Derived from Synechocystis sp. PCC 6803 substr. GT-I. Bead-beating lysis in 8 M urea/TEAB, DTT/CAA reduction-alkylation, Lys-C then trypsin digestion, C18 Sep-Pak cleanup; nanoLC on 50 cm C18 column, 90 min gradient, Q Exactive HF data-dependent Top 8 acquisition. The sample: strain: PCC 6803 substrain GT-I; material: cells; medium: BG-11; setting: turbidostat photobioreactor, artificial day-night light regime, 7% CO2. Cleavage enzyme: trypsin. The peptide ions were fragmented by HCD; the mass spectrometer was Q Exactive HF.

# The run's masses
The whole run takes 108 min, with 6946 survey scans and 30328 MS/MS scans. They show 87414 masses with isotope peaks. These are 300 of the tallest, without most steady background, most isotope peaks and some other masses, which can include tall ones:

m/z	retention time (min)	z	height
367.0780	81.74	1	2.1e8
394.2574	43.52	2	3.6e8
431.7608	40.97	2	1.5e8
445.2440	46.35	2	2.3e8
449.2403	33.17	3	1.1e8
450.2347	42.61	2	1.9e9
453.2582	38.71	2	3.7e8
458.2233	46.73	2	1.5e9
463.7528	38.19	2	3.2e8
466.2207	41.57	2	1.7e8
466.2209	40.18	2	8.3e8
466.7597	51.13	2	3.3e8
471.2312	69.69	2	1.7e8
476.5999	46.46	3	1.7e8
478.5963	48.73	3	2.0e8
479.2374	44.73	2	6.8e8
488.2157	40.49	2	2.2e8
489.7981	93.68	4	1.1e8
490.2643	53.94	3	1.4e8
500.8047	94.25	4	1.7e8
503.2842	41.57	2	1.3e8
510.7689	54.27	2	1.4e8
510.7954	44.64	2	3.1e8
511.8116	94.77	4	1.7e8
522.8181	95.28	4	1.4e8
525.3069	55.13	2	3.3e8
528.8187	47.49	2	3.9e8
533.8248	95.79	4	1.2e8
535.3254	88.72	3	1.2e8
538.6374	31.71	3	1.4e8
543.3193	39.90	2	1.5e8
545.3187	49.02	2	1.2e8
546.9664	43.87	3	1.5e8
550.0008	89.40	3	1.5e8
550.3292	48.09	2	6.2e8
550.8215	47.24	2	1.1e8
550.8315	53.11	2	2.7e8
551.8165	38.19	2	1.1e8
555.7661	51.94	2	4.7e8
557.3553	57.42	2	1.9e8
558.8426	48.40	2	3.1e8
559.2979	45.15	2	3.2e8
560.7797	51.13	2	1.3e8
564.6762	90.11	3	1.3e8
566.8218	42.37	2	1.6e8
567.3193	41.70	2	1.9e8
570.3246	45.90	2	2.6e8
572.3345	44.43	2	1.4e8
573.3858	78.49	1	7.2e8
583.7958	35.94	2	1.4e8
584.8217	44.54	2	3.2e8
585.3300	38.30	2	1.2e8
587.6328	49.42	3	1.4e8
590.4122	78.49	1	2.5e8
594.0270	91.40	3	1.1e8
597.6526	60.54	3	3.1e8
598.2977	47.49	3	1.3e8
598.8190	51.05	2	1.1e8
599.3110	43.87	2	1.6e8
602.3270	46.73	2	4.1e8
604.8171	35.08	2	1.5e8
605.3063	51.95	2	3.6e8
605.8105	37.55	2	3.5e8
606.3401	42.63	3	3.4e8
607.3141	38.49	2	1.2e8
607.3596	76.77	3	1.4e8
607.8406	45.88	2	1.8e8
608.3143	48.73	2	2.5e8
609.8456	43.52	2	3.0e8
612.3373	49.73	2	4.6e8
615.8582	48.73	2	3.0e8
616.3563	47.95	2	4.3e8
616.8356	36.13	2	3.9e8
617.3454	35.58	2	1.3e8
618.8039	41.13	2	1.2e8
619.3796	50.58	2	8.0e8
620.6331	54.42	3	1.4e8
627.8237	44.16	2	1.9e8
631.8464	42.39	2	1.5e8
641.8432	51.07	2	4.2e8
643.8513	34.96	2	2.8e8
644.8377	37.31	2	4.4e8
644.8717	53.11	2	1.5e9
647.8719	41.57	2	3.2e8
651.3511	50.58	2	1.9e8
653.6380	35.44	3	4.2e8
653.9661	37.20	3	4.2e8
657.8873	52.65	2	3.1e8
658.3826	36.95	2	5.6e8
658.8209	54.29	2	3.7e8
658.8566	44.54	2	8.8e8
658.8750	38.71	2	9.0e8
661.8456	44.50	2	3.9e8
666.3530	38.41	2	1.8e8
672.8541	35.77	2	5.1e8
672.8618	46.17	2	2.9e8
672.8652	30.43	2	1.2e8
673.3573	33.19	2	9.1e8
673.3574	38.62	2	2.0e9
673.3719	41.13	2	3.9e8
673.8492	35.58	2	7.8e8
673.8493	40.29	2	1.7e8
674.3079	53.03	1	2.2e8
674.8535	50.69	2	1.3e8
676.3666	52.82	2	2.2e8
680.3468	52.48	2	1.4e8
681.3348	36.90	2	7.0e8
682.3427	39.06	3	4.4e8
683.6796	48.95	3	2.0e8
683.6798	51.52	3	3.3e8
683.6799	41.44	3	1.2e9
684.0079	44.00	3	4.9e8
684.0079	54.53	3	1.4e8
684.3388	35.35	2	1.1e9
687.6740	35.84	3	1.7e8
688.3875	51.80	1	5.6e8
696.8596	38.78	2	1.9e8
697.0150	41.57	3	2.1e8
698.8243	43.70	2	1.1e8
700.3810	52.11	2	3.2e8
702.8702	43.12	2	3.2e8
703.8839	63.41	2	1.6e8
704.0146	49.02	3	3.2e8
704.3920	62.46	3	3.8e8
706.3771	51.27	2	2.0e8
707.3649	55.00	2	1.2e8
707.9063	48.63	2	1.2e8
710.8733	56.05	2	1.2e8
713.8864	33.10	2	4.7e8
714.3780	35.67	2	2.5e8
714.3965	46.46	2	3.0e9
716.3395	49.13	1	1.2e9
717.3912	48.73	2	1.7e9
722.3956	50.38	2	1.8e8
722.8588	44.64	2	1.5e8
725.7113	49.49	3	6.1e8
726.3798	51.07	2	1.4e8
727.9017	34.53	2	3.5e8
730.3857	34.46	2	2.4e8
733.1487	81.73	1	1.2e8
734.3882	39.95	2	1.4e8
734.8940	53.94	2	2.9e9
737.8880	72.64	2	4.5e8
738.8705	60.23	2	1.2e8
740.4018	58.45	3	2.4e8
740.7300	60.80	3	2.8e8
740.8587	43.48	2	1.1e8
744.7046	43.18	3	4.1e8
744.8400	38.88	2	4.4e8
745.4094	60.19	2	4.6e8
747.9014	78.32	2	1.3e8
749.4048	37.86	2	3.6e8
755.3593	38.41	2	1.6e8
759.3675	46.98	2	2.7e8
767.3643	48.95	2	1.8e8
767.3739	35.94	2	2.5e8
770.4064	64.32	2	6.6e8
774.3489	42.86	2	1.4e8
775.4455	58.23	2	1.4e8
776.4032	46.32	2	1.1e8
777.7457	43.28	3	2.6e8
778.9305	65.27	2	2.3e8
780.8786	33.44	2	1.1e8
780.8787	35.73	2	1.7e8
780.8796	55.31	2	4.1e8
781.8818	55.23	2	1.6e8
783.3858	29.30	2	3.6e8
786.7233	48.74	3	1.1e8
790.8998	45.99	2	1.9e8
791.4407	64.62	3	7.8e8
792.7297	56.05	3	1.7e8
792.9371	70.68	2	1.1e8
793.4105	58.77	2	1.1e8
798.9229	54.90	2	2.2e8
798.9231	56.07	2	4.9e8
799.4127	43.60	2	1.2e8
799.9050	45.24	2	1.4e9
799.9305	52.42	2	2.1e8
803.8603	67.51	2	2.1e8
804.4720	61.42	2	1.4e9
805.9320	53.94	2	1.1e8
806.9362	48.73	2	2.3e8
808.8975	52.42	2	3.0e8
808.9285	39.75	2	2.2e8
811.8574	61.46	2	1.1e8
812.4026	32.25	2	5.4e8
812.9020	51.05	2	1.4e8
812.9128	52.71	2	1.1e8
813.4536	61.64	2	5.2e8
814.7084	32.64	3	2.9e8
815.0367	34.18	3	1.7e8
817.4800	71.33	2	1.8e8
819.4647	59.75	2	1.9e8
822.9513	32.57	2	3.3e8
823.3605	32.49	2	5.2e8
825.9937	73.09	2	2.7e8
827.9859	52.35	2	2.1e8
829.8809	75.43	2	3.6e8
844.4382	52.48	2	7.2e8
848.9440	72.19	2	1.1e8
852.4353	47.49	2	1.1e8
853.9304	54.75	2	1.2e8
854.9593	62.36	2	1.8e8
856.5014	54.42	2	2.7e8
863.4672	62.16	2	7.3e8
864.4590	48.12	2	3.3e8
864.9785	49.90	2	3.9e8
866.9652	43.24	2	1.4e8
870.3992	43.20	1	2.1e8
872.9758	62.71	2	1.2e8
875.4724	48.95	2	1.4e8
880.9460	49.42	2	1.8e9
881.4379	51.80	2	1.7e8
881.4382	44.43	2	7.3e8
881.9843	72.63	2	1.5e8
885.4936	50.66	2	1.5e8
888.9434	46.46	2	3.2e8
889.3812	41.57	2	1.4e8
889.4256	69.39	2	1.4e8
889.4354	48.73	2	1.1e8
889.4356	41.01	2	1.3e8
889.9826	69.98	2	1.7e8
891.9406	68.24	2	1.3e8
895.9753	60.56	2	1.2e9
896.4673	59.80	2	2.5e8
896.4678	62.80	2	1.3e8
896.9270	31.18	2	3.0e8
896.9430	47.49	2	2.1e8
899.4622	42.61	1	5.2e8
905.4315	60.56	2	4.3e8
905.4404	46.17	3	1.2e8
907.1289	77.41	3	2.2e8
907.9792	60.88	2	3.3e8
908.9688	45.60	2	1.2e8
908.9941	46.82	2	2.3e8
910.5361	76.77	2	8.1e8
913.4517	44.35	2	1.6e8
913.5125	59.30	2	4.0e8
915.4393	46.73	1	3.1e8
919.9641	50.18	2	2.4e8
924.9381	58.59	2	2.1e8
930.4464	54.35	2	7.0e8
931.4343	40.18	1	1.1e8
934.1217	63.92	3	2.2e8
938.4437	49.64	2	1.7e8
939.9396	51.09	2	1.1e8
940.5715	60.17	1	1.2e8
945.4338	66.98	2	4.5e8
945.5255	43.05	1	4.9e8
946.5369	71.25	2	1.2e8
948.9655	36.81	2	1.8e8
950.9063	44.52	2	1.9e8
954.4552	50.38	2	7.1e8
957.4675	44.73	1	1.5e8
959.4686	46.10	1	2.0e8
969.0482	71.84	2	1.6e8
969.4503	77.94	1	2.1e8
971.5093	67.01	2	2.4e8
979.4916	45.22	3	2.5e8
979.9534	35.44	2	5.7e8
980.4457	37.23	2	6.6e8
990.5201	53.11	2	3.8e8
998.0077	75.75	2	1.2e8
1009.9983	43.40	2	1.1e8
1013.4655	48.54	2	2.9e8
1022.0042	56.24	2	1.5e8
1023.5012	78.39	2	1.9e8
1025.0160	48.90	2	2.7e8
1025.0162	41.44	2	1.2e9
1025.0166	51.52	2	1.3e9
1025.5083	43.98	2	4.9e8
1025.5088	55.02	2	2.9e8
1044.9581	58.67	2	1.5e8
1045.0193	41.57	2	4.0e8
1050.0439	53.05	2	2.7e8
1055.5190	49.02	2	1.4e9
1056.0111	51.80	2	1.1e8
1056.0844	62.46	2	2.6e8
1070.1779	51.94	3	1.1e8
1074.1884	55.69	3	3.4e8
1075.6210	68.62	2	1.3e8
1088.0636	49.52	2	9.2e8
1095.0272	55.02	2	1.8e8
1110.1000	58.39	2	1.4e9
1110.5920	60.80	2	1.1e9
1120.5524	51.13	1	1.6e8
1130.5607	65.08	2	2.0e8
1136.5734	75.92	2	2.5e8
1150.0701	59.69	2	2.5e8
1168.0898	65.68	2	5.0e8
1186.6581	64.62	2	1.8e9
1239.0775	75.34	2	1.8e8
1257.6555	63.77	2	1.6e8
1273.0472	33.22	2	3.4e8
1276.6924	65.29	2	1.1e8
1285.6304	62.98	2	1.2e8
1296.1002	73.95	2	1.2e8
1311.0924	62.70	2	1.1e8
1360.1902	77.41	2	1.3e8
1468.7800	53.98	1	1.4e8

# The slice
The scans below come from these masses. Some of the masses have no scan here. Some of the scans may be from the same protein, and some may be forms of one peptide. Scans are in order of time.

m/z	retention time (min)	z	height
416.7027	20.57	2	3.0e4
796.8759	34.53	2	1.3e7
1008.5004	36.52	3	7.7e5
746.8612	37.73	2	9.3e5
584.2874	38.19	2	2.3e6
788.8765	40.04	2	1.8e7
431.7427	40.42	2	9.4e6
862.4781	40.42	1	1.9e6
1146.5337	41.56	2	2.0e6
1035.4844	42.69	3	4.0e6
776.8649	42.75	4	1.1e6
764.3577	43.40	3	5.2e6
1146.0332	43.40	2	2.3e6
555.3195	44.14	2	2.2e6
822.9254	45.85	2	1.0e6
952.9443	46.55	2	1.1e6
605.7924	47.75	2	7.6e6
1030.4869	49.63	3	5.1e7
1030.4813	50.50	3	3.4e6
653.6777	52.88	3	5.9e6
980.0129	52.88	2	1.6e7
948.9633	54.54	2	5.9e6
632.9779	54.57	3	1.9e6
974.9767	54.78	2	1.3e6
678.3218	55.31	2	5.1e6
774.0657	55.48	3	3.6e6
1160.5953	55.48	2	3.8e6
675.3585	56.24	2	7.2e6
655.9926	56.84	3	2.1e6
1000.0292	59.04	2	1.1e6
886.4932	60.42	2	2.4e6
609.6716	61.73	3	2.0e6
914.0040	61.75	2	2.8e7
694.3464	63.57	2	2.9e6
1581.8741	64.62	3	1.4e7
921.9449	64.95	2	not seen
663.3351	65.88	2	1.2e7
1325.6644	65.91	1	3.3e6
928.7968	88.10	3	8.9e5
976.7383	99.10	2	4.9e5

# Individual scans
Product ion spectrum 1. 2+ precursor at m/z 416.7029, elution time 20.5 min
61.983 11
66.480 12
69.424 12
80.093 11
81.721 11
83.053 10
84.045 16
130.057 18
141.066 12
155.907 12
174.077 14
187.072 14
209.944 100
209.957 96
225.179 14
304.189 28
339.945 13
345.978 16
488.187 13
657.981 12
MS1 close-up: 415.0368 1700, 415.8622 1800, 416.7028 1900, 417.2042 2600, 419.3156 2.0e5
First choice: ADTPLC[+57.0215]R [0.60]
Source protein: Orange carotenoid-binding protein (slr1963, P74102), if the peptide is right
Identified fragments: {"b2": 187.072}

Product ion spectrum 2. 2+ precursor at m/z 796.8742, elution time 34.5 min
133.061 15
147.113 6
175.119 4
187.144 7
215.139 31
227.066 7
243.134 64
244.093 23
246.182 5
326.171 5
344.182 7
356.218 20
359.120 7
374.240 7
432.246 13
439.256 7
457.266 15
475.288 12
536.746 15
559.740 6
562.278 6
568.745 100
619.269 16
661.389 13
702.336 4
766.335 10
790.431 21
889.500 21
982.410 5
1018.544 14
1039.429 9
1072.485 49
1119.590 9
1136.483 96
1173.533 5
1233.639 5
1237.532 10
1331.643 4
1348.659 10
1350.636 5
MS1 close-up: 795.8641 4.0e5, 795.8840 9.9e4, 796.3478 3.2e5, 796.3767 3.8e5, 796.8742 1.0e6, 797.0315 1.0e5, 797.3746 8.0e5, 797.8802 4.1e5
First choice: LELTPGSEGM[+15.9949]GGC[+57.0215]IR [0.99]
Source protein: Cysteine synthase (cysK, P73410)
Identified fragments: {"y1": 175.119, "y5": 562.278, "y7": 766.335, "y9": 982.410, "y10": 1039.429, "y11": 1136.483, "y11++": 568.745, "y12": 1237.532, "y12++": 619.269, "b2": 243.134, "b3": 356.218, "b4": 457.266, "y7-CH4SO": 702.336, "y11-CH4SO": 1072.485, "y11-CH4SO++": 536.746, "y11-H2O++": 559.740, "y12-CH4SO": 1173.533, "b4-H2O": 439.256, "a2": 215.139, "internal ELT-H2O": 326.171, "internal ELT": 344.182}

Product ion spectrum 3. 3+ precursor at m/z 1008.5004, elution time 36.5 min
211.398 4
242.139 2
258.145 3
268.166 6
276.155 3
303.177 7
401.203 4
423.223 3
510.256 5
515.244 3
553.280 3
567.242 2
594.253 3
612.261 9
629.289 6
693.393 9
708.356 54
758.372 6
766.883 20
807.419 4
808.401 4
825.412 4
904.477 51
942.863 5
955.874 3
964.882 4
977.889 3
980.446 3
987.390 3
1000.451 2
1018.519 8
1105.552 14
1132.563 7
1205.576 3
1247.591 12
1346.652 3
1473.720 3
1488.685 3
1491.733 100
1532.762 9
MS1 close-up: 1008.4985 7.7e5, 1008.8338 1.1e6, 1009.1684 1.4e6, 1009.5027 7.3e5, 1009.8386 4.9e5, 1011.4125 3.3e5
First choice: no reliable match

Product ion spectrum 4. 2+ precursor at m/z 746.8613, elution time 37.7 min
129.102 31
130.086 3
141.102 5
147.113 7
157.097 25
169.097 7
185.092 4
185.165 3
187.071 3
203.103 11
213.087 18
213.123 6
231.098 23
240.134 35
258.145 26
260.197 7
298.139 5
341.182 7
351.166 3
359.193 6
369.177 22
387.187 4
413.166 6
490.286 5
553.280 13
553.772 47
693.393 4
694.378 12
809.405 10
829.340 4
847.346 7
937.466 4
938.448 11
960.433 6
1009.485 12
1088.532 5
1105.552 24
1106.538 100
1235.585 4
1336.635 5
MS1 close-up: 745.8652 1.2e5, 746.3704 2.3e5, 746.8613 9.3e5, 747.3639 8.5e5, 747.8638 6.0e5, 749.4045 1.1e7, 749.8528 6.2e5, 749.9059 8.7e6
First choice: GVTEPAEDGFTQ[+0.9840]IK [0.98]
Source protein: Orange carotenoid-binding protein (slr1963, P74102)
Identified fragments: {"y1": 147.113, "y2": 260.197, "y4": 490.286, "y6": 694.378, "y7": 809.405, "y8": 938.448, "y9": 1009.485, "y10": 1106.538, "y10++": 553.772, "y11": 1235.585, "y12": 1336.635, "b2": 157.097, "b3": 258.145, "b4": 387.187, "y1-NH3": 130.086, "y10-H2O": 1088.532, "b3-H2O": 240.134, "b4-H2O": 369.177, "a2": 129.102, "a4": 359.193, "internal PA-CO": 141.102, "internal PA": 169.097, "internal TE-CO": 203.103, "internal TE-H2O": 213.087, "internal TE": 231.098, "internal EPA": 298.139, "internal PAED": 413.166}

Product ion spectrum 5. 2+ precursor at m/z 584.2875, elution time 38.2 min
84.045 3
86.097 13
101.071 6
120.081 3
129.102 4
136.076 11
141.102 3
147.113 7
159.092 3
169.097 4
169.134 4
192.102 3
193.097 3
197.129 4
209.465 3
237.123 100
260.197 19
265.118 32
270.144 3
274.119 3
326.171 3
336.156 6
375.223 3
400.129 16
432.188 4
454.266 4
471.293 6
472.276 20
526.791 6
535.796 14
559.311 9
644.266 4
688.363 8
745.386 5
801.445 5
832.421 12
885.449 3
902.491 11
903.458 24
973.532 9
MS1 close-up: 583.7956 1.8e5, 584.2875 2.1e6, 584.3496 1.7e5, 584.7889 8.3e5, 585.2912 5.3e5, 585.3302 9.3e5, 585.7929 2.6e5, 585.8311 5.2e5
First choice: TYASWSPN[+0.9840]IK [0.99]
Source protein: Orange carotenoid-binding protein (slr1963, P74102)
Identified fragments: {"y1": 147.113, "y2": 260.197, "y3": 375.223, "y4": 472.276, "y5": 559.311, "y6": 745.386, "y7": 832.421, "y8": 903.458, "b2": 265.118, "b3": 336.156, "y1-H2O": 129.102, "y4-H2O": 454.266, "y8-H2O": 885.449, "a2": 237.123, "internal SW": 274.119, "internal PN[+0.9840]I": 326.171, "internal ASWS": 432.188, "immonium L/I": 86.097, "immonium Y": 136.076, "immonium W": 159.092}

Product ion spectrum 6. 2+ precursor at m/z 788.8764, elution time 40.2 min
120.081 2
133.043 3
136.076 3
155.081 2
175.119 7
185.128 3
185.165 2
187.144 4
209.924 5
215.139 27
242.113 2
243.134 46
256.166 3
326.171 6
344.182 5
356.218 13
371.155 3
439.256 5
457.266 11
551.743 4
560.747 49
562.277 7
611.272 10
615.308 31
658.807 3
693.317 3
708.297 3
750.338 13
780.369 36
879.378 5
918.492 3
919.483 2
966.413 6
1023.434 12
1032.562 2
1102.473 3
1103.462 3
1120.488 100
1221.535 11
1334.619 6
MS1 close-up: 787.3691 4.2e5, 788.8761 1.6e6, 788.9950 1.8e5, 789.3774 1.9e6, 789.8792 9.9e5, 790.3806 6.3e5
Against scan 2, the neutral mass is about 16.00 Da lighter. Recurring here: that scan's b2, b3, b4, y1 and y5. Moved by the same mass, divided by the ion's charge: scan 2's y7 to 750.338, y9 to 966.413, y10 to 1023.434, y11 to 1120.488, y11++ to 560.747.
First choice: LELTPGSEGMGGC[+57.0215]IR [0.99]
Source protein: Cysteine synthase (cysK, P73410)
Identified fragments: {"y1": 175.119, "y5": 562.277, "y6": 693.317, "y7": 750.338, "y8": 879.378, "y9": 966.413, "y10": 1023.434, "y11": 1120.488, "y11++": 560.747, "y12": 1221.535, "y12++": 611.272, "y13": 1334.619, "b2": 243.134, "b3": 356.218, "b4": 457.266, "y11-H2O": 1102.473, "y11-NH3": 1103.462, "y11-H2O++": 551.743, "y13-H2O++": 658.807, "b4-H2O": 439.256, "a2": 215.139, "prec-NH3++": 780.369, "internal PG": 155.081, "internal PGS": 242.113, "internal ELT-H2O": 326.171, "internal ELT": 344.182, "internal PGSE": 371.155, "immonium C(cam)": 133.043}

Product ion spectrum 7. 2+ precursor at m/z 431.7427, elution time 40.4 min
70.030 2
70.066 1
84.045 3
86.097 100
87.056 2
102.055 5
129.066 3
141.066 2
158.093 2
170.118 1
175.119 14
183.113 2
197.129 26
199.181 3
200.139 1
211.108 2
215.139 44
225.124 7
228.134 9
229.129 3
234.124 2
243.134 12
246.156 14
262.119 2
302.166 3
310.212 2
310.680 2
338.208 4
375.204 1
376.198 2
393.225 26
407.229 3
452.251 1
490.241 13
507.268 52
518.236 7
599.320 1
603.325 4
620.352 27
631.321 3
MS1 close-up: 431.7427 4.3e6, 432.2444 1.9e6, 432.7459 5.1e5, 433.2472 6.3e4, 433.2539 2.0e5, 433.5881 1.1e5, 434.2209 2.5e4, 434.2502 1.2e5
First choice: ELLNFAR [0.99]
Source protein: Orange carotenoid-binding protein (slr1963, P74102)
Identified fragments: {"y1": 175.119, "y2": 246.156, "y3": 393.225, "y4": 507.268, "y5": 620.352, "y5++": 310.680, "b2": 243.134, "y1-NH3": 158.093, "y2-NH3": 229.129, "y3-NH3": 376.198, "y4-NH3": 490.241, "y5-NH3": 603.325, "y5-NH3++": 302.166, "b2-H2O": 225.124, "b3-H2O": 338.208, "b4-H2O": 452.251, "b5-H2O": 599.320, "a1": 102.055, "a2": 215.139, "internal LN-CO": 200.139, "internal LN": 228.134, "internal NF-CO": 234.124, "internal NF": 262.119, "internal LNF": 375.204, "immonium E-H2O": 84.045, "immonium L/I": 86.097, "immonium N": 87.056}

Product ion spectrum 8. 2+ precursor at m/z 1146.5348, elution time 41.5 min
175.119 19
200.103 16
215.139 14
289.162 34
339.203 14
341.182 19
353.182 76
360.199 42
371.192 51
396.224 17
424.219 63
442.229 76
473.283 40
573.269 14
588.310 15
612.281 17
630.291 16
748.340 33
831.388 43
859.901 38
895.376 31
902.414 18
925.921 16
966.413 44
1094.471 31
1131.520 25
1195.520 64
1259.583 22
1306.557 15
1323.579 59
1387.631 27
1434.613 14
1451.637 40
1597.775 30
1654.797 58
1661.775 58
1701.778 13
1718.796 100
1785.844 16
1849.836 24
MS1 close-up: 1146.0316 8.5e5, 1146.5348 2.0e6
First choice: EIQAMGPLQQTQAM[+15.9949]C[+57.0215]DLANR selected as M+1 [0.99]
Source protein: Orange carotenoid-binding protein (slr1963, P74102)
Identified fragments: {"y1": 175.119, "y2": 289.162, "y3": 360.199, "y4": 473.283, "y5": 588.310, "y6": 748.340, "y7": 895.376, "y8": 966.413, "y9": 1094.471, "y10": 1195.520, "y11": 1323.579, "y12": 1451.637, "y14": 1661.775, "y14++": 831.388, "y15": 1718.796, "y15++": 859.901, "y16": 1849.836, "b3": 371.192, "b4": 442.229, "b5": 573.269, "b6": 630.291, "y8-CH4SO": 902.414, "y10-CH4SO": 1131.520, "y11-CH4SO": 1259.583, "y11-NH3": 1306.557, "y12-CH4SO": 1387.631, "y12-NH3": 1434.613, "y14-CH4SO": 1597.775, "y15-CH4SO": 1654.797, "y15-NH3": 1701.778, "y16-CH4SO": 1785.844, "b3-H2O": 353.182, "b4-H2O": 424.219, "b6-H2O": 612.281, "a2": 215.139, "internal QA": 200.103, "internal PLQ": 339.203, "internal GPLQ": 396.224}

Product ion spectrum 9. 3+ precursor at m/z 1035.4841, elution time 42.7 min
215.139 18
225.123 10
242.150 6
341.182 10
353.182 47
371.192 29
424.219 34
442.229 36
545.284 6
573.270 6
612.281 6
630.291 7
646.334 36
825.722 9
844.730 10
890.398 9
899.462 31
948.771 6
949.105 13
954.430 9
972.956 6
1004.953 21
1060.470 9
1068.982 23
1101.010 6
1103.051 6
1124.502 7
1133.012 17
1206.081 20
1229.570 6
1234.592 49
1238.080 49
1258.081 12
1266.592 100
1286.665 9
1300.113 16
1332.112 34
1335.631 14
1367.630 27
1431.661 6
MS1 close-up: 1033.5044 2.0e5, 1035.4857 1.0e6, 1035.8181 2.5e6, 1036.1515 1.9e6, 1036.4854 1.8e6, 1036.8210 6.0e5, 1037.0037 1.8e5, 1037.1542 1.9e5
First choice: EIQAMGPLQQTQAM[+15.9949]C[+57.0215]DLANRADTPLC[+57.0215]R [0.99]
Source protein: Orange carotenoid-binding protein (slr1963, P74102)
Identified fragments: {"y4": 545.284, "y5": 646.334, "y11": 1286.665, "y15++": 890.398, "y16++": 954.430, "y17++": 1004.953, "y18++": 1068.982, "y19++": 1133.012, "y21++": 1238.080, "y22++": 1266.592, "y23++": 1332.112, "y24++": 1367.630, "y25++": 1431.661, "b3": 371.192, "b4": 442.229, "b5": 573.270, "b6": 630.291, "y17-CH4SO++": 972.956, "y18-NH3++": 1060.470, "y19-CH4SO++": 1101.010, "y19-NH3++": 1124.502, "y21-CH4SO++": 1206.081, "y21-NH3++": 1229.570, "y22-CH4SO++": 1234.592, "y22-NH3++": 1258.081, "y23-CH4SO++": 1300.113, "y24-CH4SO++": 1335.631, "b2-H2O": 225.123, "b3-H2O": 353.182, "b4-H2O": 424.219, "b6-H2O": 612.281, "a2": 215.139, "internal IQ": 242.150}

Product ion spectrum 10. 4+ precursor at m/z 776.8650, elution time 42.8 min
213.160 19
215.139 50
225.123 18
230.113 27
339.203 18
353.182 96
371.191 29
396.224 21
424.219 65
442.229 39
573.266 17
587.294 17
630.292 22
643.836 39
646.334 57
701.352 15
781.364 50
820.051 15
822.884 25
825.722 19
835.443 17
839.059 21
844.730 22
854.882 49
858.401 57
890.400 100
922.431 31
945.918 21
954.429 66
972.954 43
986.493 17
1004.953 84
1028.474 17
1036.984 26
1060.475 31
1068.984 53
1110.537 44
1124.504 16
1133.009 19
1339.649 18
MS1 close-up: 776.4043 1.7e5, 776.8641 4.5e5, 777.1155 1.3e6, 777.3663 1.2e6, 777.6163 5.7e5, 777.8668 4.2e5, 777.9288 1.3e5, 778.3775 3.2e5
The same neutral mass as scan 9, at another charge and at about the same time. Shared peaks include that scan's b5, b6, y5, y15++, y16++, y17++, y18++ and y19++.
First choice: EIQAMGPLQQTQAM[+15.9949]C[+57.0215]DLANRADTPLC[+57.0215]R [0.99]
Source protein: Orange carotenoid-binding protein (slr1963, P74102)
Identified fragments: {"y5": 646.334, "y10++": 587.294, "y11++": 643.836, "y12++": 701.352, "y13++": 781.364, "y14++": 854.882, "y15++": 890.400, "y16++": 954.429, "y17++": 1004.953, "y18++": 1068.984, "y19++": 1133.009, "y21+++": 825.722, "y22+++": 844.730, "b3": 371.191, "b4": 442.229, "b5": 573.266, "b6": 630.292, "y14-CH4SO++": 822.884, "y15-CH4SO++": 858.401, "y16-CH4SO++": 922.431, "y16-NH3++": 945.918, "y17-CH4SO++": 972.954, "y18-CH4SO++": 1036.984, "y18-NH3++": 1060.475, "y19-NH3++": 1124.504, "b2-H2O": 225.123, "b3-H2O": 353.182, "b4-H2O": 424.219, "a2": 215.139, "internal QT": 230.113, "internal PLQ": 339.203, "internal GPLQ": 396.224}

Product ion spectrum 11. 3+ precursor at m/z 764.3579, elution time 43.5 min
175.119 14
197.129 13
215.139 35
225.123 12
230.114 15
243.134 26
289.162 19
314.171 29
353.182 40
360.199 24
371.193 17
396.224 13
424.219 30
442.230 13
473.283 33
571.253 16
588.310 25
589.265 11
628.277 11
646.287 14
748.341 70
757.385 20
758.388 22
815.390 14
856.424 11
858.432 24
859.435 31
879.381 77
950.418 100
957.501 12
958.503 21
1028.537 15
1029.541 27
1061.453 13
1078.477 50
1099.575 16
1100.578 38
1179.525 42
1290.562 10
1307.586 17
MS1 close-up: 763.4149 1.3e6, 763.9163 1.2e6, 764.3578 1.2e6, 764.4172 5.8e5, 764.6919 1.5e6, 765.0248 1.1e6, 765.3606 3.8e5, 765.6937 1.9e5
Against scan 9, the neutral mass is about 813.38 Da lighter. Recurring here: scan 9's b3 and b4. Moved by the same mass: that scan's y11 to 473.283 (y4 here).
First choice: EIQAM[+15.9949]GPLQQTQAMC[+57.0215]DLANR [0.99]
Source protein: Orange carotenoid-binding protein (slr1963, P74102)
Identified fragments: {"y1": 175.119, "y2": 289.162, "y3": 360.199, "y4": 473.283, "y5": 588.310, "y6": 748.341, "y7": 879.381, "y8": 950.418, "y9": 1078.477, "y10": 1179.525, "y11": 1307.586, "b2": 243.134, "b3": 371.193, "b4": 442.230, "b5": 589.265, "b6": 646.287, "b8": 856.424, "y9-NH3": 1061.453, "y11-NH3": 1290.562, "b2-H2O": 225.123, "b3-H2O": 353.182, "b4-H2O": 424.219, "b5-H2O": 571.253, "b6-H2O": 628.277, "a2": 215.139, "internal QT": 230.114, "internal GPLQ": 396.224}
Likely interfering peptide: LEAIAAVTPEDIQR, 2+, precursor 763.42. Ions: b3 314.171, y6 757.385, y7 858.432, y8 957.501, y9 1028.537, y10 1099.575

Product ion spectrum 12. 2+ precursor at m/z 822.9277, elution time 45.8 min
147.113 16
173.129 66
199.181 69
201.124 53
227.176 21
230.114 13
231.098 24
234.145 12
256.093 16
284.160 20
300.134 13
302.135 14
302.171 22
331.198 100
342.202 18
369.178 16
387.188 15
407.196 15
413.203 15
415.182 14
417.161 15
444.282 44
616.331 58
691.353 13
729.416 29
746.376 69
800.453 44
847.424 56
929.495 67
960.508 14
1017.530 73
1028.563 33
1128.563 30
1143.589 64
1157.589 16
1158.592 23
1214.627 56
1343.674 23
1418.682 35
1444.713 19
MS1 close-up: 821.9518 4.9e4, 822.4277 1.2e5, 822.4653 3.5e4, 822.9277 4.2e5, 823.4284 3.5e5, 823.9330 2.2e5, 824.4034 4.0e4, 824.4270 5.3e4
First choice: LIDSAQGITPLEMEK [0.99]
Source protein: Periplasmic binding protein component of an ABC type zinc uptake transporter (zntC, P73085)
Identified fragments: {"y1": 147.113, "y3": 407.196, "y6": 746.376, "y7": 847.424, "y8": 960.508, "y9": 1017.530, "y13": 1418.682, "b2": 227.176, "b3": 342.202, "y10-NH3": 1128.563, "a2": 199.181, "internal IDSA": 387.188}
Likely interfering peptide: SLTQADVEAIGDLPSK, 2+, precursor 822.43. Ions: b2 201.124, y2 234.145, b3 302.171, y3 331.198, y4 444.282, y6 616.331, y7 729.416, y8 800.453, y9 929.495, y10 1028.563, y11 1143.589, y12 1214.627

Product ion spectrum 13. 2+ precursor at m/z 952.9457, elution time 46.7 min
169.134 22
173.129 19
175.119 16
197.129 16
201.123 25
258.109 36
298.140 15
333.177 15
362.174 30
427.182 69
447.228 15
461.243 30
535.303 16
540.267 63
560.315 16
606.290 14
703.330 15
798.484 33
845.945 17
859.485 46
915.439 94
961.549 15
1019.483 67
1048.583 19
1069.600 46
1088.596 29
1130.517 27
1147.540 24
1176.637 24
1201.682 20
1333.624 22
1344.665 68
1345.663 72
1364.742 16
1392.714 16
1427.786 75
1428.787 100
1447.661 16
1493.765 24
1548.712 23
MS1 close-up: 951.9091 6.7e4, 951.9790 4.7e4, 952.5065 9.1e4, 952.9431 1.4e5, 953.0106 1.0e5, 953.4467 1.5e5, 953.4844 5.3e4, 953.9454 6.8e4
First choice: GAEVTNWQGLQDC[+57.0215]LADK [0.99]
Source protein: CRISPR-associated protein TM1812 (slr7061, Q6ZED7)
Identified fragments: {"y3": 333.177, "y5": 606.290, "y9": 1019.483, "y10": 1147.540, "y11": 1333.624, "y12": 1447.661, "y13": 1548.712, "b3": 258.109, "y10-NH3": 1130.517}
Likely interfering peptide: LTPVTTDGASYPTQLIAR, 2+, precursor 952.51. Ions: y1 175.119, y7 798.484, y8 961.549, y9 1048.583, y11 1176.637, y13 1392.714, y14 1493.765

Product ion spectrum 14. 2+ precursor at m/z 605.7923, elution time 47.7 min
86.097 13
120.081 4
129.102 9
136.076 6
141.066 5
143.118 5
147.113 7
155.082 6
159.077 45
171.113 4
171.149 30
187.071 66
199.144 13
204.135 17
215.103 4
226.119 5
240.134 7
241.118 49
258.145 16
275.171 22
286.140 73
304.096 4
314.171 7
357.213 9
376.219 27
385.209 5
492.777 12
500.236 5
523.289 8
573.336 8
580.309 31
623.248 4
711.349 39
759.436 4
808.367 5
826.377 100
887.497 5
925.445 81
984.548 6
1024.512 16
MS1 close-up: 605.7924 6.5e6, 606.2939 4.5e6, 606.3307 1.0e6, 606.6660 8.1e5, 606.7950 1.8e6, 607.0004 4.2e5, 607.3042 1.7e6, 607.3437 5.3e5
First choice: N[+0.9840]AVVDMGFTAGK [0.98]
Source protein: Orange carotenoid-binding protein (slr1963, P74102)
Identified fragments: {"y1": 147.113, "y2": 204.135, "y3": 275.171, "y4": 376.219, "y5": 523.289, "y6": 580.309, "y7": 711.349, "y8": 826.377, "y9": 925.445, "y10": 1024.512, "b2": 187.071, "b3": 286.140, "b4": 385.209, "b5": 500.236, "y1-H2O": 129.102, "y8-H2O": 808.367, "a2": 159.077, "a3": 258.145, "a4": 357.213, "internal AV-CO": 143.118, "internal AV": 171.113, "internal VV-CO": 171.149, "internal VV": 199.144, "internal VD": 215.103, "internal DMG": 304.096, "internal VVD": 314.171, "immonium F": 120.081}

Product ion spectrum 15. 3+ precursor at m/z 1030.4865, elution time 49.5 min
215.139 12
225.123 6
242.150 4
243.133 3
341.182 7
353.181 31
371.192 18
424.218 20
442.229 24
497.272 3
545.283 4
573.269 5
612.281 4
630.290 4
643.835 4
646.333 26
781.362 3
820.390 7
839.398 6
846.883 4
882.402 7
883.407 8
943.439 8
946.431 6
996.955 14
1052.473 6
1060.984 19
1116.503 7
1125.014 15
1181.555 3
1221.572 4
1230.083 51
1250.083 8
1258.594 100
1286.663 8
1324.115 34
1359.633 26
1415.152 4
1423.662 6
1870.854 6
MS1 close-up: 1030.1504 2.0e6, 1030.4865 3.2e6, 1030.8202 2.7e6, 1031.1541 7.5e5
First choice: EIQAMGPLQQTQAMC[+57.0215]DLANRADTPLC[+57.0215]R selected as M+1 [0.99]
Source protein: Orange carotenoid-binding protein (slr1963, P74102)
Identified fragments: {"y4": 545.283, "y5": 646.333, "y11": 1286.663, "y11++": 643.835, "y13++": 781.362, "y14++": 846.883, "y15++": 882.402, "y16++": 946.431, "y17++": 996.955, "y18++": 1060.984, "y19++": 1125.014, "y20++": 1181.555, "y21++": 1230.083, "y22++": 1258.594, "y23++": 1324.115, "y24++": 1359.633, "y25++": 1423.662, "b2": 243.133, "b3": 371.192, "b4": 442.229, "b5": 573.269, "b6": 630.290, "y18-NH3++": 1052.473, "y19-NH3++": 1116.503, "y21-NH3++": 1221.572, "y22-NH3++": 1250.083, "y25-NH3++": 1415.152, "b2-H2O": 225.123, "b3-H2O": 353.181, "b4-H2O": 424.218, "b6-H2O": 612.281, "a2": 215.139, "internal IQ": 242.150}

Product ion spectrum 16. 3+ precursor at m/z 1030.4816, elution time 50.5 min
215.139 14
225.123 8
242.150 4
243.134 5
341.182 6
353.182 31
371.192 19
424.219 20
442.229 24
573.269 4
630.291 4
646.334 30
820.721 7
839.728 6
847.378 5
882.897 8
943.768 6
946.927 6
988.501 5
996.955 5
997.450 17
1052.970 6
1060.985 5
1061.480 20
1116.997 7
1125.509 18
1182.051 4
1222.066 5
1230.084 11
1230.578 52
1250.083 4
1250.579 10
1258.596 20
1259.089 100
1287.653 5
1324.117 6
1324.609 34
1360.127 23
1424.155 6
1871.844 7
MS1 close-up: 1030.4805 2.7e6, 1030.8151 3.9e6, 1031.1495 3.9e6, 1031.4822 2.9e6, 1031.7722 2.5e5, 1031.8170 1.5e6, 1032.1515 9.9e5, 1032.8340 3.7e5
Compared with scan 9, this peptide measures about 15.01 Da lighter. Recurring here: that scan's b3, b4, b5, b6 and y5. Shifted by that mass, divided by the ion's charge: scan 9's y15++ to 882.897, y16++ to 946.927, y17++ to 997.450, y18++ to 1061.480, y19++ to 1125.509.
First choice: EIQAMGPLQQTQAMC[+57.0215]DLAN[+0.9840]RADTPLC[+57.0215]R [0.95]
Source protein: Orange carotenoid-binding protein (slr1963, P74102)
Identified fragments: {"y5": 646.334, "y8": 988.501, "y11": 1287.653, "y14++": 847.378, "y15++": 882.897, "y16++": 946.927, "y17++": 997.450, "y18++": 1061.480, "y19++": 1125.509, "y20++": 1182.051, "y21++": 1230.578, "y22++": 1259.089, "y23++": 1324.609, "y24++": 1360.127, "y25++": 1424.155, "b2": 243.134, "b3": 371.192, "b4": 442.229, "b5": 573.269, "b6": 630.291, "y18-NH3++": 1052.970, "y19-NH3++": 1116.997, "y21-NH3++": 1222.066, "y22-H2O++": 1250.083, "y22-NH3++": 1250.579, "b2-H2O": 225.123, "b3-H2O": 353.182, "b4-H2O": 424.219, "a2": 215.139, "internal IQ": 242.150}

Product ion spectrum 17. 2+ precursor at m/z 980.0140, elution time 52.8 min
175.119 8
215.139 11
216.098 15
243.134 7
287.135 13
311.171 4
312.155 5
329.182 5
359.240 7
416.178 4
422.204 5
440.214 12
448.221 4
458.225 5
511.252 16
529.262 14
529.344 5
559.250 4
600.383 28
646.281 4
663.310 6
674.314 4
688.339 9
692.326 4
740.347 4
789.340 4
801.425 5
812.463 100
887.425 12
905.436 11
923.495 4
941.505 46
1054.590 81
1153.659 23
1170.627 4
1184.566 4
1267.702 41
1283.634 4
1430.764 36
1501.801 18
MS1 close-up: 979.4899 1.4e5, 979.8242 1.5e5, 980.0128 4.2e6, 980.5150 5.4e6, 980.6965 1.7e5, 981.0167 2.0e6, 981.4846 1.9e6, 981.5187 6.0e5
First choice: EISQAYNVLEPDAGIALR [0.99]
Source protein: Putative peroxiredoxin sll0755 (sll0755, Q55624)
Identified fragments: {"y1": 175.119, "y3": 359.240, "y5": 529.344, "y6": 600.383, "y8": 812.463, "y9": 941.505, "y10": 1054.590, "y11": 1153.659, "y12": 1267.702, "y13": 1430.764, "y14": 1501.801, "b2": 243.134, "b4": 458.225, "b5": 529.262, "b6": 692.326, "b8": 905.436, "y9-H2O": 923.495, "b3-H2O": 312.155, "b4-H2O": 440.214, "b5-H2O": 511.252, "b6-H2O": 674.314, "b7-NH3": 789.340, "b8-H2O": 887.425, "a2": 215.139, "internal SQ": 216.098, "internal SQA": 287.135, "internal ISQ-H2O": 311.171, "internal ISQ": 329.182, "internal AYNV": 448.221}

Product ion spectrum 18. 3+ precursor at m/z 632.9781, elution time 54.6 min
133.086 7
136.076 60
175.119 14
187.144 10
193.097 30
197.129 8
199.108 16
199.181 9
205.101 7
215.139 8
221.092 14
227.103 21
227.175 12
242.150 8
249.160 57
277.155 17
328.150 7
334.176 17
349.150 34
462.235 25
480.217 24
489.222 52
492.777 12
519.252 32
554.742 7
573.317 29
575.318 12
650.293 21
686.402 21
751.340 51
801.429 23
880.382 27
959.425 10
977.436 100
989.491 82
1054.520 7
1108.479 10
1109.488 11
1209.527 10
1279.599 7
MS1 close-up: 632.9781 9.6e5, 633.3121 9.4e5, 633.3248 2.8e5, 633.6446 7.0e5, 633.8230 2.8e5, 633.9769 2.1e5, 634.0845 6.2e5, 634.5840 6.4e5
First choice: GYQLILTMPETMSQER [0.99]
Source protein: Cysteine synthase (cysK, P73410)
Identified fragments: {"y1": 175.119, "y4": 519.252, "y5": 650.293, "y6": 751.340, "y7": 880.382, "y8": 977.436, "y8++": 489.222, "y9": 1108.479, "y9++": 554.742, "y10": 1209.527, "b2": 221.092, "b3": 349.150, "b4": 462.235, "b5": 575.318, "y8-H2O": 959.425, "y8-H2O++": 480.217, "a2": 193.097, "internal LT-CO": 187.144, "internal LT-H2O": 197.129, "internal PE-CO": 199.108, "internal LI-CO": 199.181, "internal LT": 215.139, "internal PE": 227.103, "internal LI": 227.175, "internal QL": 242.150, "internal PET": 328.150, "immonium Y": 136.076, "y9 isotope": 1109.488}
Likely interfering peptide: YLGMDIGPMLR, 2+, precursor 633.32. Ions: b2 277.155, b3 334.176, y5 573.317, y6 686.402, y7 801.429, y9 989.491

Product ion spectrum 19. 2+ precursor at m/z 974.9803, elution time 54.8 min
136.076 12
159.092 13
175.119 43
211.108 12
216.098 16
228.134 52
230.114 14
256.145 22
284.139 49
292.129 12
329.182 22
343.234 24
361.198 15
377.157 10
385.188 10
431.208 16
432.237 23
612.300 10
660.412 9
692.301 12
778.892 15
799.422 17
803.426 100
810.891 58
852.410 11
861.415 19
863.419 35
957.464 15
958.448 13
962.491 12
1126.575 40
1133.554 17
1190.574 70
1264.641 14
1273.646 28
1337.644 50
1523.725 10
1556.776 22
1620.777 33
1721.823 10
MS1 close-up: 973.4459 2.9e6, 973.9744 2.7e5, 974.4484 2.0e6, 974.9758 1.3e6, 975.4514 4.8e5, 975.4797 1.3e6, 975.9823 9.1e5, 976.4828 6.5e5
First choice: VQTPWFGGNVGM[+15.9949]NIAWR [0.99]
Source protein: Orange carotenoid-binding protein (slr1963, P74102)
Identified fragments: {"y1": 175.119, "y2": 361.198, "y3": 432.237, "y7": 863.419, "y8": 962.491, "y10": 1133.554, "y11": 1190.574, "y12": 1337.644, "y13": 1523.725, "y14": 1620.777, "y14++": 810.891, "y15": 1721.823, "y15++": 861.415, "b2": 228.134, "b3": 329.182, "y7-CH4SO": 799.422, "y11-CH4SO": 1126.575, "y12-CH4SO": 1273.646, "y14-CH4SO": 1556.776, "y14-CH4SO++": 778.892, "y15-H2O++": 852.410, "b2-NH3": 211.108, "internal QT": 230.114, "internal PW-CO": 256.145, "internal PW": 284.139, "internal TPW": 385.188, "internal PWF": 431.208, "immonium W": 159.092}

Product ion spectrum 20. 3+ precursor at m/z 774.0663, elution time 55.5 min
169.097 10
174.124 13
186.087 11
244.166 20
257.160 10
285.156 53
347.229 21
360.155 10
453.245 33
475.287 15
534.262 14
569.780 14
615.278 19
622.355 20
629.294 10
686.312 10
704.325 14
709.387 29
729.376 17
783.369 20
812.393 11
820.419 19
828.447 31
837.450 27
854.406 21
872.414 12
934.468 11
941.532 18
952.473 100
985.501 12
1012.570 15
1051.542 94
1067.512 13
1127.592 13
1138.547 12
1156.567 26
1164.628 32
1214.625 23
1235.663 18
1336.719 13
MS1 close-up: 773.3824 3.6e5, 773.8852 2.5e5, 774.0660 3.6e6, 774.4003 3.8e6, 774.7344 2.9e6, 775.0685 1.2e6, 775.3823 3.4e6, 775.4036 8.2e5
First choice: VGQPAPDFTATAIVDQSFQTVK [0.99]
Source protein: Putative peroxiredoxin sll0755 (sll0755, Q55624)
Identified fragments: {"y3": 347.229, "y4": 475.287, "y5": 622.355, "y6": 709.387, "y7": 837.450, "y8": 952.473, "y9": 1051.542, "y10": 1164.628, "y11": 1235.663, "y12": 1336.719, "y17++": 934.468, "b3": 285.156, "b5": 453.245, "b8": 812.393, "b12": 1156.567, "y7-NH3": 820.419, "b11-H2O": 1067.512, "b12-H2O": 1138.547, "a3": 257.160, "internal PA": 169.097, "internal GQ": 186.087, "internal PDF": 360.155, "internal PAPDFT": 629.294}

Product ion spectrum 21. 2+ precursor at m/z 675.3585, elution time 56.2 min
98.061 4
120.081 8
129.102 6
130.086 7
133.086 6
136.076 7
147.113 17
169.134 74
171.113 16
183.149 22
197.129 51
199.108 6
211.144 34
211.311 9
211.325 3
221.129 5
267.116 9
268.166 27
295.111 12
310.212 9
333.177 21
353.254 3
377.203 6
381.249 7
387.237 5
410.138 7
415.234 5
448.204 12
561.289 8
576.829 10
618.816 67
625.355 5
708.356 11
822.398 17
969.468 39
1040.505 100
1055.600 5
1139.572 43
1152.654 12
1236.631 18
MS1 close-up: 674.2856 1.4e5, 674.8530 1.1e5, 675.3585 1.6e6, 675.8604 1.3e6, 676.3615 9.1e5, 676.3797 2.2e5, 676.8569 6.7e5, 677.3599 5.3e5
First choice: IPVAFNFLDGEK [0.99]
Source protein: Aminopeptidase N (ape2, P74527)
Identified fragments: {"y1": 147.113, "y3": 333.177, "y4": 448.204, "y5": 561.289, "y6": 708.356, "y7": 822.398, "y8": 969.468, "y9": 1040.505, "y10": 1139.572, "y11": 1236.631, "y11++": 618.816, "b2": 211.144, "b3": 310.212, "b4": 381.249, "y1-H2O": 129.102, "y1-NH3": 130.086, "a2": 183.149, "a4": 353.254, "internal PV-CO": 169.134, "internal VA": 171.113, "internal PV": 197.129, "internal PVA": 268.166, "internal PVAF": 415.234, "immonium F": 120.081}

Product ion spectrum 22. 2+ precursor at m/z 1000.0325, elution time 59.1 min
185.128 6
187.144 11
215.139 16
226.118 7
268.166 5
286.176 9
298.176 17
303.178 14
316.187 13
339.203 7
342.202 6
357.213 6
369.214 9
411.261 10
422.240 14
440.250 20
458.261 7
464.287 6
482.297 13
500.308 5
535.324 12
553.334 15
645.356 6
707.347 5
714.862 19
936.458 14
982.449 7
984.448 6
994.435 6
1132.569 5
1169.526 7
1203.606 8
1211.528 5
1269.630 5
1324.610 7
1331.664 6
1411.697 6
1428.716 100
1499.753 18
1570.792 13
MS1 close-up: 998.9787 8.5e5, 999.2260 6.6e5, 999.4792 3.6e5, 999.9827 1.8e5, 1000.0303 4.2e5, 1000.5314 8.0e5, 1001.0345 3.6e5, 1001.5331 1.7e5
First choice: TLTIAAPGAAS[+27.9949]MQLAENALK [0.35]
Source protein: Orange carotenoid-binding protein (slr1963, P74102), if the peptide is right
Identified fragments: {"y6": 645.356, "y10": 1132.569, "y11": 1203.606, "y13": 1331.664, "y14": 1428.716, "y14++": 714.862, "y15": 1499.753, "y16": 1570.792, "b2": 215.139, "b3": 316.187, "b5": 500.308, "y14-NH3": 1411.697, "b3-H2O": 298.176, "b4-H2O": 411.261, "b5-H2O": 482.297, "b6-H2O": 553.334, "a2": 187.144, "internal IA": 185.128, "internal APG": 226.118, "internal TIA-H2O": 268.166, "internal TIA": 286.176, "internal TIAA": 357.213}

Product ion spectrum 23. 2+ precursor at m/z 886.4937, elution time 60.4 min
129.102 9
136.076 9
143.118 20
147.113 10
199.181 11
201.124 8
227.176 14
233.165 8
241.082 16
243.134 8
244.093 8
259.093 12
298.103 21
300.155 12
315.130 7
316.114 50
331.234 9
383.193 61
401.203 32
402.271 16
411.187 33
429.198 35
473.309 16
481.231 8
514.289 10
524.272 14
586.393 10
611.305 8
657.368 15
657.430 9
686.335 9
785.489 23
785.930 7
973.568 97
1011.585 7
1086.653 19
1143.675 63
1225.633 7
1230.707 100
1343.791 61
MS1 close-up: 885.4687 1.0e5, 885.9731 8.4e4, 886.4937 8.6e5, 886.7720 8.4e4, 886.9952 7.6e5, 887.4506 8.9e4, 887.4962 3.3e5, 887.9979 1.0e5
First choice: EEGILSGISTGAALAAAIK [0.99]
Source protein: Cysteine synthase (cysK, P73410)
Identified fragments: {"y1": 147.113, "y3": 331.234, "y4": 402.271, "y5": 473.309, "y6": 586.393, "y7": 657.430, "y9": 785.489, "y11": 973.568, "y12": 1086.653, "y13": 1143.675, "y14": 1230.707, "y15": 1343.791, "b2": 259.093, "b3": 316.114, "b4": 429.198, "b7": 686.335, "y1-H2O": 129.102, "b2-H2O": 241.082, "b3-H2O": 298.103, "b4-H2O": 411.187, "b5-H2O": 524.272, "b6-H2O": 611.305, "a4": 401.203, "internal IL-CO": 199.181, "internal LS": 201.124, "internal IL": 227.176, "internal EGI": 300.155}

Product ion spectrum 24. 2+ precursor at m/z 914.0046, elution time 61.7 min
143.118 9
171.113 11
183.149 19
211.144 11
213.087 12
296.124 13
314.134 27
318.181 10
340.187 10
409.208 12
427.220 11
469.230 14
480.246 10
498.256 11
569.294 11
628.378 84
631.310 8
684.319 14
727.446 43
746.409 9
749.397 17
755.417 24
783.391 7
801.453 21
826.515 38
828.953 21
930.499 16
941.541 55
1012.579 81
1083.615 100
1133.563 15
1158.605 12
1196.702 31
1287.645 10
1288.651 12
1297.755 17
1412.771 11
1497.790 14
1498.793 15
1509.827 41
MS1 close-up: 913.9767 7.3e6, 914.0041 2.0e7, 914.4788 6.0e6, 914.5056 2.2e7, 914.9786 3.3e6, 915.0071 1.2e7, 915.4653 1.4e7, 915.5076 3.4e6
First choice: GIFPN[+0.9840]TLAADVVPATIAR [0.99]
Source protein: Orange carotenoid-binding protein (slr1963, P74102)
Identified fragments: {"y6": 628.378, "y7": 727.446, "y8": 826.515, "y9": 941.541, "y10": 1012.579, "y11": 1083.615, "y12": 1196.702, "y13": 1297.755, "y14": 1412.771, "y15": 1509.827, "y15++": 755.417, "y16++": 828.953, "b2": 171.113, "b3": 318.181, "b6": 631.310, "y15-H2O++": 746.409, "a2": 143.118, "internal PN[+0.9840]": 213.087, "internal PN[+0.9840]T-H2O": 296.124, "internal PN[+0.9840]T": 314.134, "internal PN[+0.9840]TL": 427.220, "internal PN[+0.9840]TLA": 498.256, "internal PN[+0.9840]TLAA": 569.294}

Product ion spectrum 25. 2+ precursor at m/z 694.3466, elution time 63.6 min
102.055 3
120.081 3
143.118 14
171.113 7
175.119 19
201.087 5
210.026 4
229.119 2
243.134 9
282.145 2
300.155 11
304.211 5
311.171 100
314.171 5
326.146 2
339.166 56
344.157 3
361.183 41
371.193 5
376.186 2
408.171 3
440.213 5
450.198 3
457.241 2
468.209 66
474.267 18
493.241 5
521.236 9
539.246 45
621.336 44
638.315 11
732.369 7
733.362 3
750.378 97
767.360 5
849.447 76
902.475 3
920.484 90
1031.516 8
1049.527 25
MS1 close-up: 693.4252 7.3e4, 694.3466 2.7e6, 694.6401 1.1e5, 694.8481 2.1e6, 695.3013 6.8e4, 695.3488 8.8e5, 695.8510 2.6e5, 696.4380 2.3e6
First choice: [-17.0265]-QGGLEAVEFLGER [0.99]
Source protein: Aminopeptidase N (ape2, P74527)
Identified fragments: {"y1": 175.119, "y3": 361.183, "y4": 474.267, "y5": 621.336, "y6": 750.378, "y7": 849.447, "y8": 920.484, "y9": 1049.527, "b4": 339.166, "b5": 468.209, "b6": 539.246, "b7": 638.315, "b8": 767.360, "y3-NH3": 344.157, "y4-NH3": 457.241, "y6-H2O": 732.369, "y8-H2O": 902.475, "y9-H2O": 1031.516, "b5-H2O": 450.198, "b6-H2O": 521.236, "a4": 311.171, "a5": 440.213, "internal GL-CO": 143.118, "internal GL": 171.113, "internal EA": 201.087, "internal VE": 229.119, "internal LE": 243.134, "internal GLE-H2O": 282.145, "internal GLE": 300.155, "internal LEA": 314.171, "internal GLEA": 371.193, "internal VEF": 376.186, "immonium E": 102.055, "immonium F": 120.081}

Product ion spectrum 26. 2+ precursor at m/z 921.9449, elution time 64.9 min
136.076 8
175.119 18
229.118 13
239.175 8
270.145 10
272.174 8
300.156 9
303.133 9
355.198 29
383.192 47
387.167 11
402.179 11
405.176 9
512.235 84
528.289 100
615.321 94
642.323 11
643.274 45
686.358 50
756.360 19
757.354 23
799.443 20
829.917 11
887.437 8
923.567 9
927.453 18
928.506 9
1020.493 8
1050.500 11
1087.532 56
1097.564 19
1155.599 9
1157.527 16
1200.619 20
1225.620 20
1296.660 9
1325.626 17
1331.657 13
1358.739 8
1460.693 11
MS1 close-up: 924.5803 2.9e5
First choice: EFQIFQYLMQNPER [0.90]
Source protein: Response regulator RppA (rppA, Q55933)
Identified fragments: {"y1": 175.119, "y7": 887.437, "y8": 1050.500, "y10": 1325.626, "b3": 405.176, "b3-H2O": 387.167, "immonium Y": 136.076}

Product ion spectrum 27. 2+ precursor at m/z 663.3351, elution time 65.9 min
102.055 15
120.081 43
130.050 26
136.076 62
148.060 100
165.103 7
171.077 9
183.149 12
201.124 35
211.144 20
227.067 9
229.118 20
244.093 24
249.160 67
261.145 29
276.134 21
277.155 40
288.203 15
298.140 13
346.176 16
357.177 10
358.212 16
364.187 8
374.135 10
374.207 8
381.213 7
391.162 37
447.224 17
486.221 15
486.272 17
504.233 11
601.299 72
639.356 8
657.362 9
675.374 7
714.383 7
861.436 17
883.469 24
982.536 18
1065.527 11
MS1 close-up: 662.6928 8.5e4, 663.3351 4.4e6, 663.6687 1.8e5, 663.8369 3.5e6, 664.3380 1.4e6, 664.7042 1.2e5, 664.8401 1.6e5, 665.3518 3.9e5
First choice: YLSTPLFQDLE [0.99]
Source protein: Cysteine synthase (cysK, P73410)
Identified fragments: {"y1": 148.060, "y2": 261.145, "y4": 504.233, "y7": 861.436, "b2": 277.155, "b3": 364.187, "b6": 675.374, "b9": 1065.527, "y1-H2O": 130.050, "y4-H2O": 486.221, "b3-H2O": 346.176, "b4-H2O": 447.224, "b6-H2O": 657.362, "a2": 249.160, "internal PL-CO": 183.149, "internal LS": 201.124, "internal PL": 211.144, "internal DL": 229.118, "internal QD": 244.093, "internal FQ": 276.134, "internal QDL": 357.177, "internal PLF": 358.212, "internal FQD": 391.162, "internal PLFQ": 486.272, "internal PLFQD": 601.299, "internal PLFQDL": 714.383, "immonium E": 102.055, "immonium F": 120.081, "immonium Y": 136.076}

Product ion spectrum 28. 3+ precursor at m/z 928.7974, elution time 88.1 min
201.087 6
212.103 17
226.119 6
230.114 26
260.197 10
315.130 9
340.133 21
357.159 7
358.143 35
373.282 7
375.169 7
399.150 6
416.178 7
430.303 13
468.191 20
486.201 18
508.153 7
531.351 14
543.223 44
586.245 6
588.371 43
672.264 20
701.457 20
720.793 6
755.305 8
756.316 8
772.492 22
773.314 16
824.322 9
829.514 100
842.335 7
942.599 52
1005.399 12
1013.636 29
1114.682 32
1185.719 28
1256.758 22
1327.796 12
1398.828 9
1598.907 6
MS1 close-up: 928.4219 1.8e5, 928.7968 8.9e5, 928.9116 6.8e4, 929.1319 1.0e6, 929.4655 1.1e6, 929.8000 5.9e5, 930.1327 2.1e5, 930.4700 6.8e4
First choice: C[+39.9949]LTQGETSYYAEAAAATALGALGTGLLK [0.70]
Source protein: Aminopeptidase N (ape2, P74527), if the peptide is right
Identified fragments: {"y2": 260.197, "y3": 373.282, "y4": 430.303, "y5": 531.351, "y6": 588.371, "y7": 701.457, "y8": 772.492, "y9": 829.514, "y10": 942.599, "y11": 1013.636, "y12": 1114.682, "y13": 1185.719, "y14": 1256.758, "y15": 1327.796, "y16": 1398.828, "y18": 1598.907, "b3": 358.143, "b4": 486.201, "b5": 543.223, "b6": 672.264, "b7": 773.314, "b3-H2O": 340.133, "b4-H2O": 468.191, "b7-H2O": 755.305, "b8-H2O": 842.335, "b9-H2O": 1005.399, "internal AE": 201.087, "internal TQ-H2O": 212.103, "internal TQ": 230.114, "internal QGE": 315.130, "internal TQGE": 416.178}

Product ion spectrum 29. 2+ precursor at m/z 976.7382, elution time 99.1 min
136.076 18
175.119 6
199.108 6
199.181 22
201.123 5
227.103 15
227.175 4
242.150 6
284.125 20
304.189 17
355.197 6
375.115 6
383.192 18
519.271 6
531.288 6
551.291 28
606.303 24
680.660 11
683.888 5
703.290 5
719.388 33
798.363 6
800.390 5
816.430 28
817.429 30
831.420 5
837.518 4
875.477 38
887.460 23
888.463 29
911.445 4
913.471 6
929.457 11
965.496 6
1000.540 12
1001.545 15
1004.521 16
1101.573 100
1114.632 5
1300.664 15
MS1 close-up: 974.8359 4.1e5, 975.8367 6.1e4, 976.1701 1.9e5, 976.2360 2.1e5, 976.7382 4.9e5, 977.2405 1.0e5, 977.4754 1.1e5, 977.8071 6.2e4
First choice: unassigned

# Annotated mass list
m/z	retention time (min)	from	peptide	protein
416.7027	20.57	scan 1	ADTPLC[+57.0215]R (uncertain)	slr1963, if the peptide is right
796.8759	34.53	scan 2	LELTPGSEGM[+15.9949]GGC[+57.0215]IR	cysK
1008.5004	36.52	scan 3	not assigned	-
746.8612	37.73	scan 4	GVTEPAEDGFTQ[+0.9840]IK	slr1963
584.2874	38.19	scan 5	TYASWSPN[+0.9840]IK	slr1963
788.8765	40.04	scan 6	LELTPGSEGMGGC[+57.0215]IR	cysK
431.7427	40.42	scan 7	ELLNFAR	slr1963
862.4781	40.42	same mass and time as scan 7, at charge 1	ELLNFAR	slr1963
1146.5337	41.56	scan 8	EIQAMGPLQQTQAM[+15.9949]C[+57.0215]DLANR selected as M+1	slr1963
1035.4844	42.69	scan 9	EIQAMGPLQQTQAM[+15.9949]C[+57.0215]DLANRADTPLC[+57.0215]R	slr1963
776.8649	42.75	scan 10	EIQAMGPLQQTQAM[+15.9949]C[+57.0215]DLANRADTPLC[+57.0215]R	slr1963
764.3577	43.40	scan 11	EIQAM[+15.9949]GPLQQTQAMC[+57.0215]DLANR	slr1963
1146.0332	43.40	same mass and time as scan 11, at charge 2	EIQAM[+15.9949]GPLQQTQAMC[+57.0215]DLANR	slr1963
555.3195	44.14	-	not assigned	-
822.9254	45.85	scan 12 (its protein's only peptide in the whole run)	LIDSAQGITPLEMEK	zntC (rests on one peptide)
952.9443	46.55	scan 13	GAEVTNWQGLQDC[+57.0215]LADK	CRISPR-associated protein TM1812 (Q6ZED7)
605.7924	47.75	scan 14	N[+0.9840]AVVDMGFTAGK	slr1963
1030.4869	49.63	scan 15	EIQAMGPLQQTQAMC[+57.0215]DLANRADTPLC[+57.0215]R selected as M+1	slr1963
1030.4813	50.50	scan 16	EIQAMGPLQQTQAMC[+57.0215]DLAN[+0.9840]RADTPLC[+57.0215]R	slr1963
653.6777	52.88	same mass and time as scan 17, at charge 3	EISQAYNVLEPDAGIALR	sll0755
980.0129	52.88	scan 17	EISQAYNVLEPDAGIALR	sll0755
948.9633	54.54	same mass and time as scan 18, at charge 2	GYQLILTMPETMSQER	cysK
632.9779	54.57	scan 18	GYQLILTMPETMSQER	cysK
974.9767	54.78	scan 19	VQTPWFGGNVGM[+15.9949]NIAWR	slr1963
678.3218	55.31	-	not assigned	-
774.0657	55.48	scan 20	VGQPAPDFTATAIVDQSFQTVK	sll0755
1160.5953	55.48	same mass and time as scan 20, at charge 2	VGQPAPDFTATAIVDQSFQTVK	sll0755
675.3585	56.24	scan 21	IPVAFNFLDGEK	ape2
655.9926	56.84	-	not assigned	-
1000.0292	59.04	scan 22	TLTIAAPGAAS[+27.9949]MQLAENALK (only a guess)	slr1963, if the peptide is right
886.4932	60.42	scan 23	EEGILSGISTGAALAAAIK	cysK
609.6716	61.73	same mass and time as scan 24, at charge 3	GIFPN[+0.9840]TLAADVVPATIAR	slr1963
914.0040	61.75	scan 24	GIFPN[+0.9840]TLAADVVPATIAR	slr1963
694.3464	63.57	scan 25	[-17.0265]-QGGLEAVEFLGER	ape2
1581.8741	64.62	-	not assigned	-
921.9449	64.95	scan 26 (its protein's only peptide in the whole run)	EFQIFQYLMQNPER	rppA (rests on one peptide)
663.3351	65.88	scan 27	YLSTPLFQDLE	cysK
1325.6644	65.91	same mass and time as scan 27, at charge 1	YLSTPLFQDLE	cysK
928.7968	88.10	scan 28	C[+39.9949]LTQGETSYYAEAAAATALGALGTGLLK (uncertain)	ape2, if the peptide is right
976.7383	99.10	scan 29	not assigned	-

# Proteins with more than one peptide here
- Scans 2, 6, 18, 23 and 27: 4 peptides of Cysteine synthase (cysK, P73410). These scans cover residues 90-105, 116-130, 261-279 and 302-312 of its 312 residues.
- Scans 4, 5, 7, 8, 9, 10, 11, 14, 15, 16, 19 and 24: 8 peptides of Orange carotenoid-binding protein (slr1963, P74102). These scans cover residues 10-27, 70-106, 156-167, 255-268, 273-289 and 311-317 of its 317 residues. Scans 1 and 22 may belong here too.
- Scans 17 and 20: 2 peptides of Putative peroxiredoxin sll0755 (sll0755, Q55624). These scans cover residues 7-28 and 109-126 of its 200 residues.
- Scans 21 and 25: 2 peptides of Aminopeptidase N (ape2, P74527). These scans cover residues 496-507 and 579-591 of its 869 residues. Scan 28 may belong here too.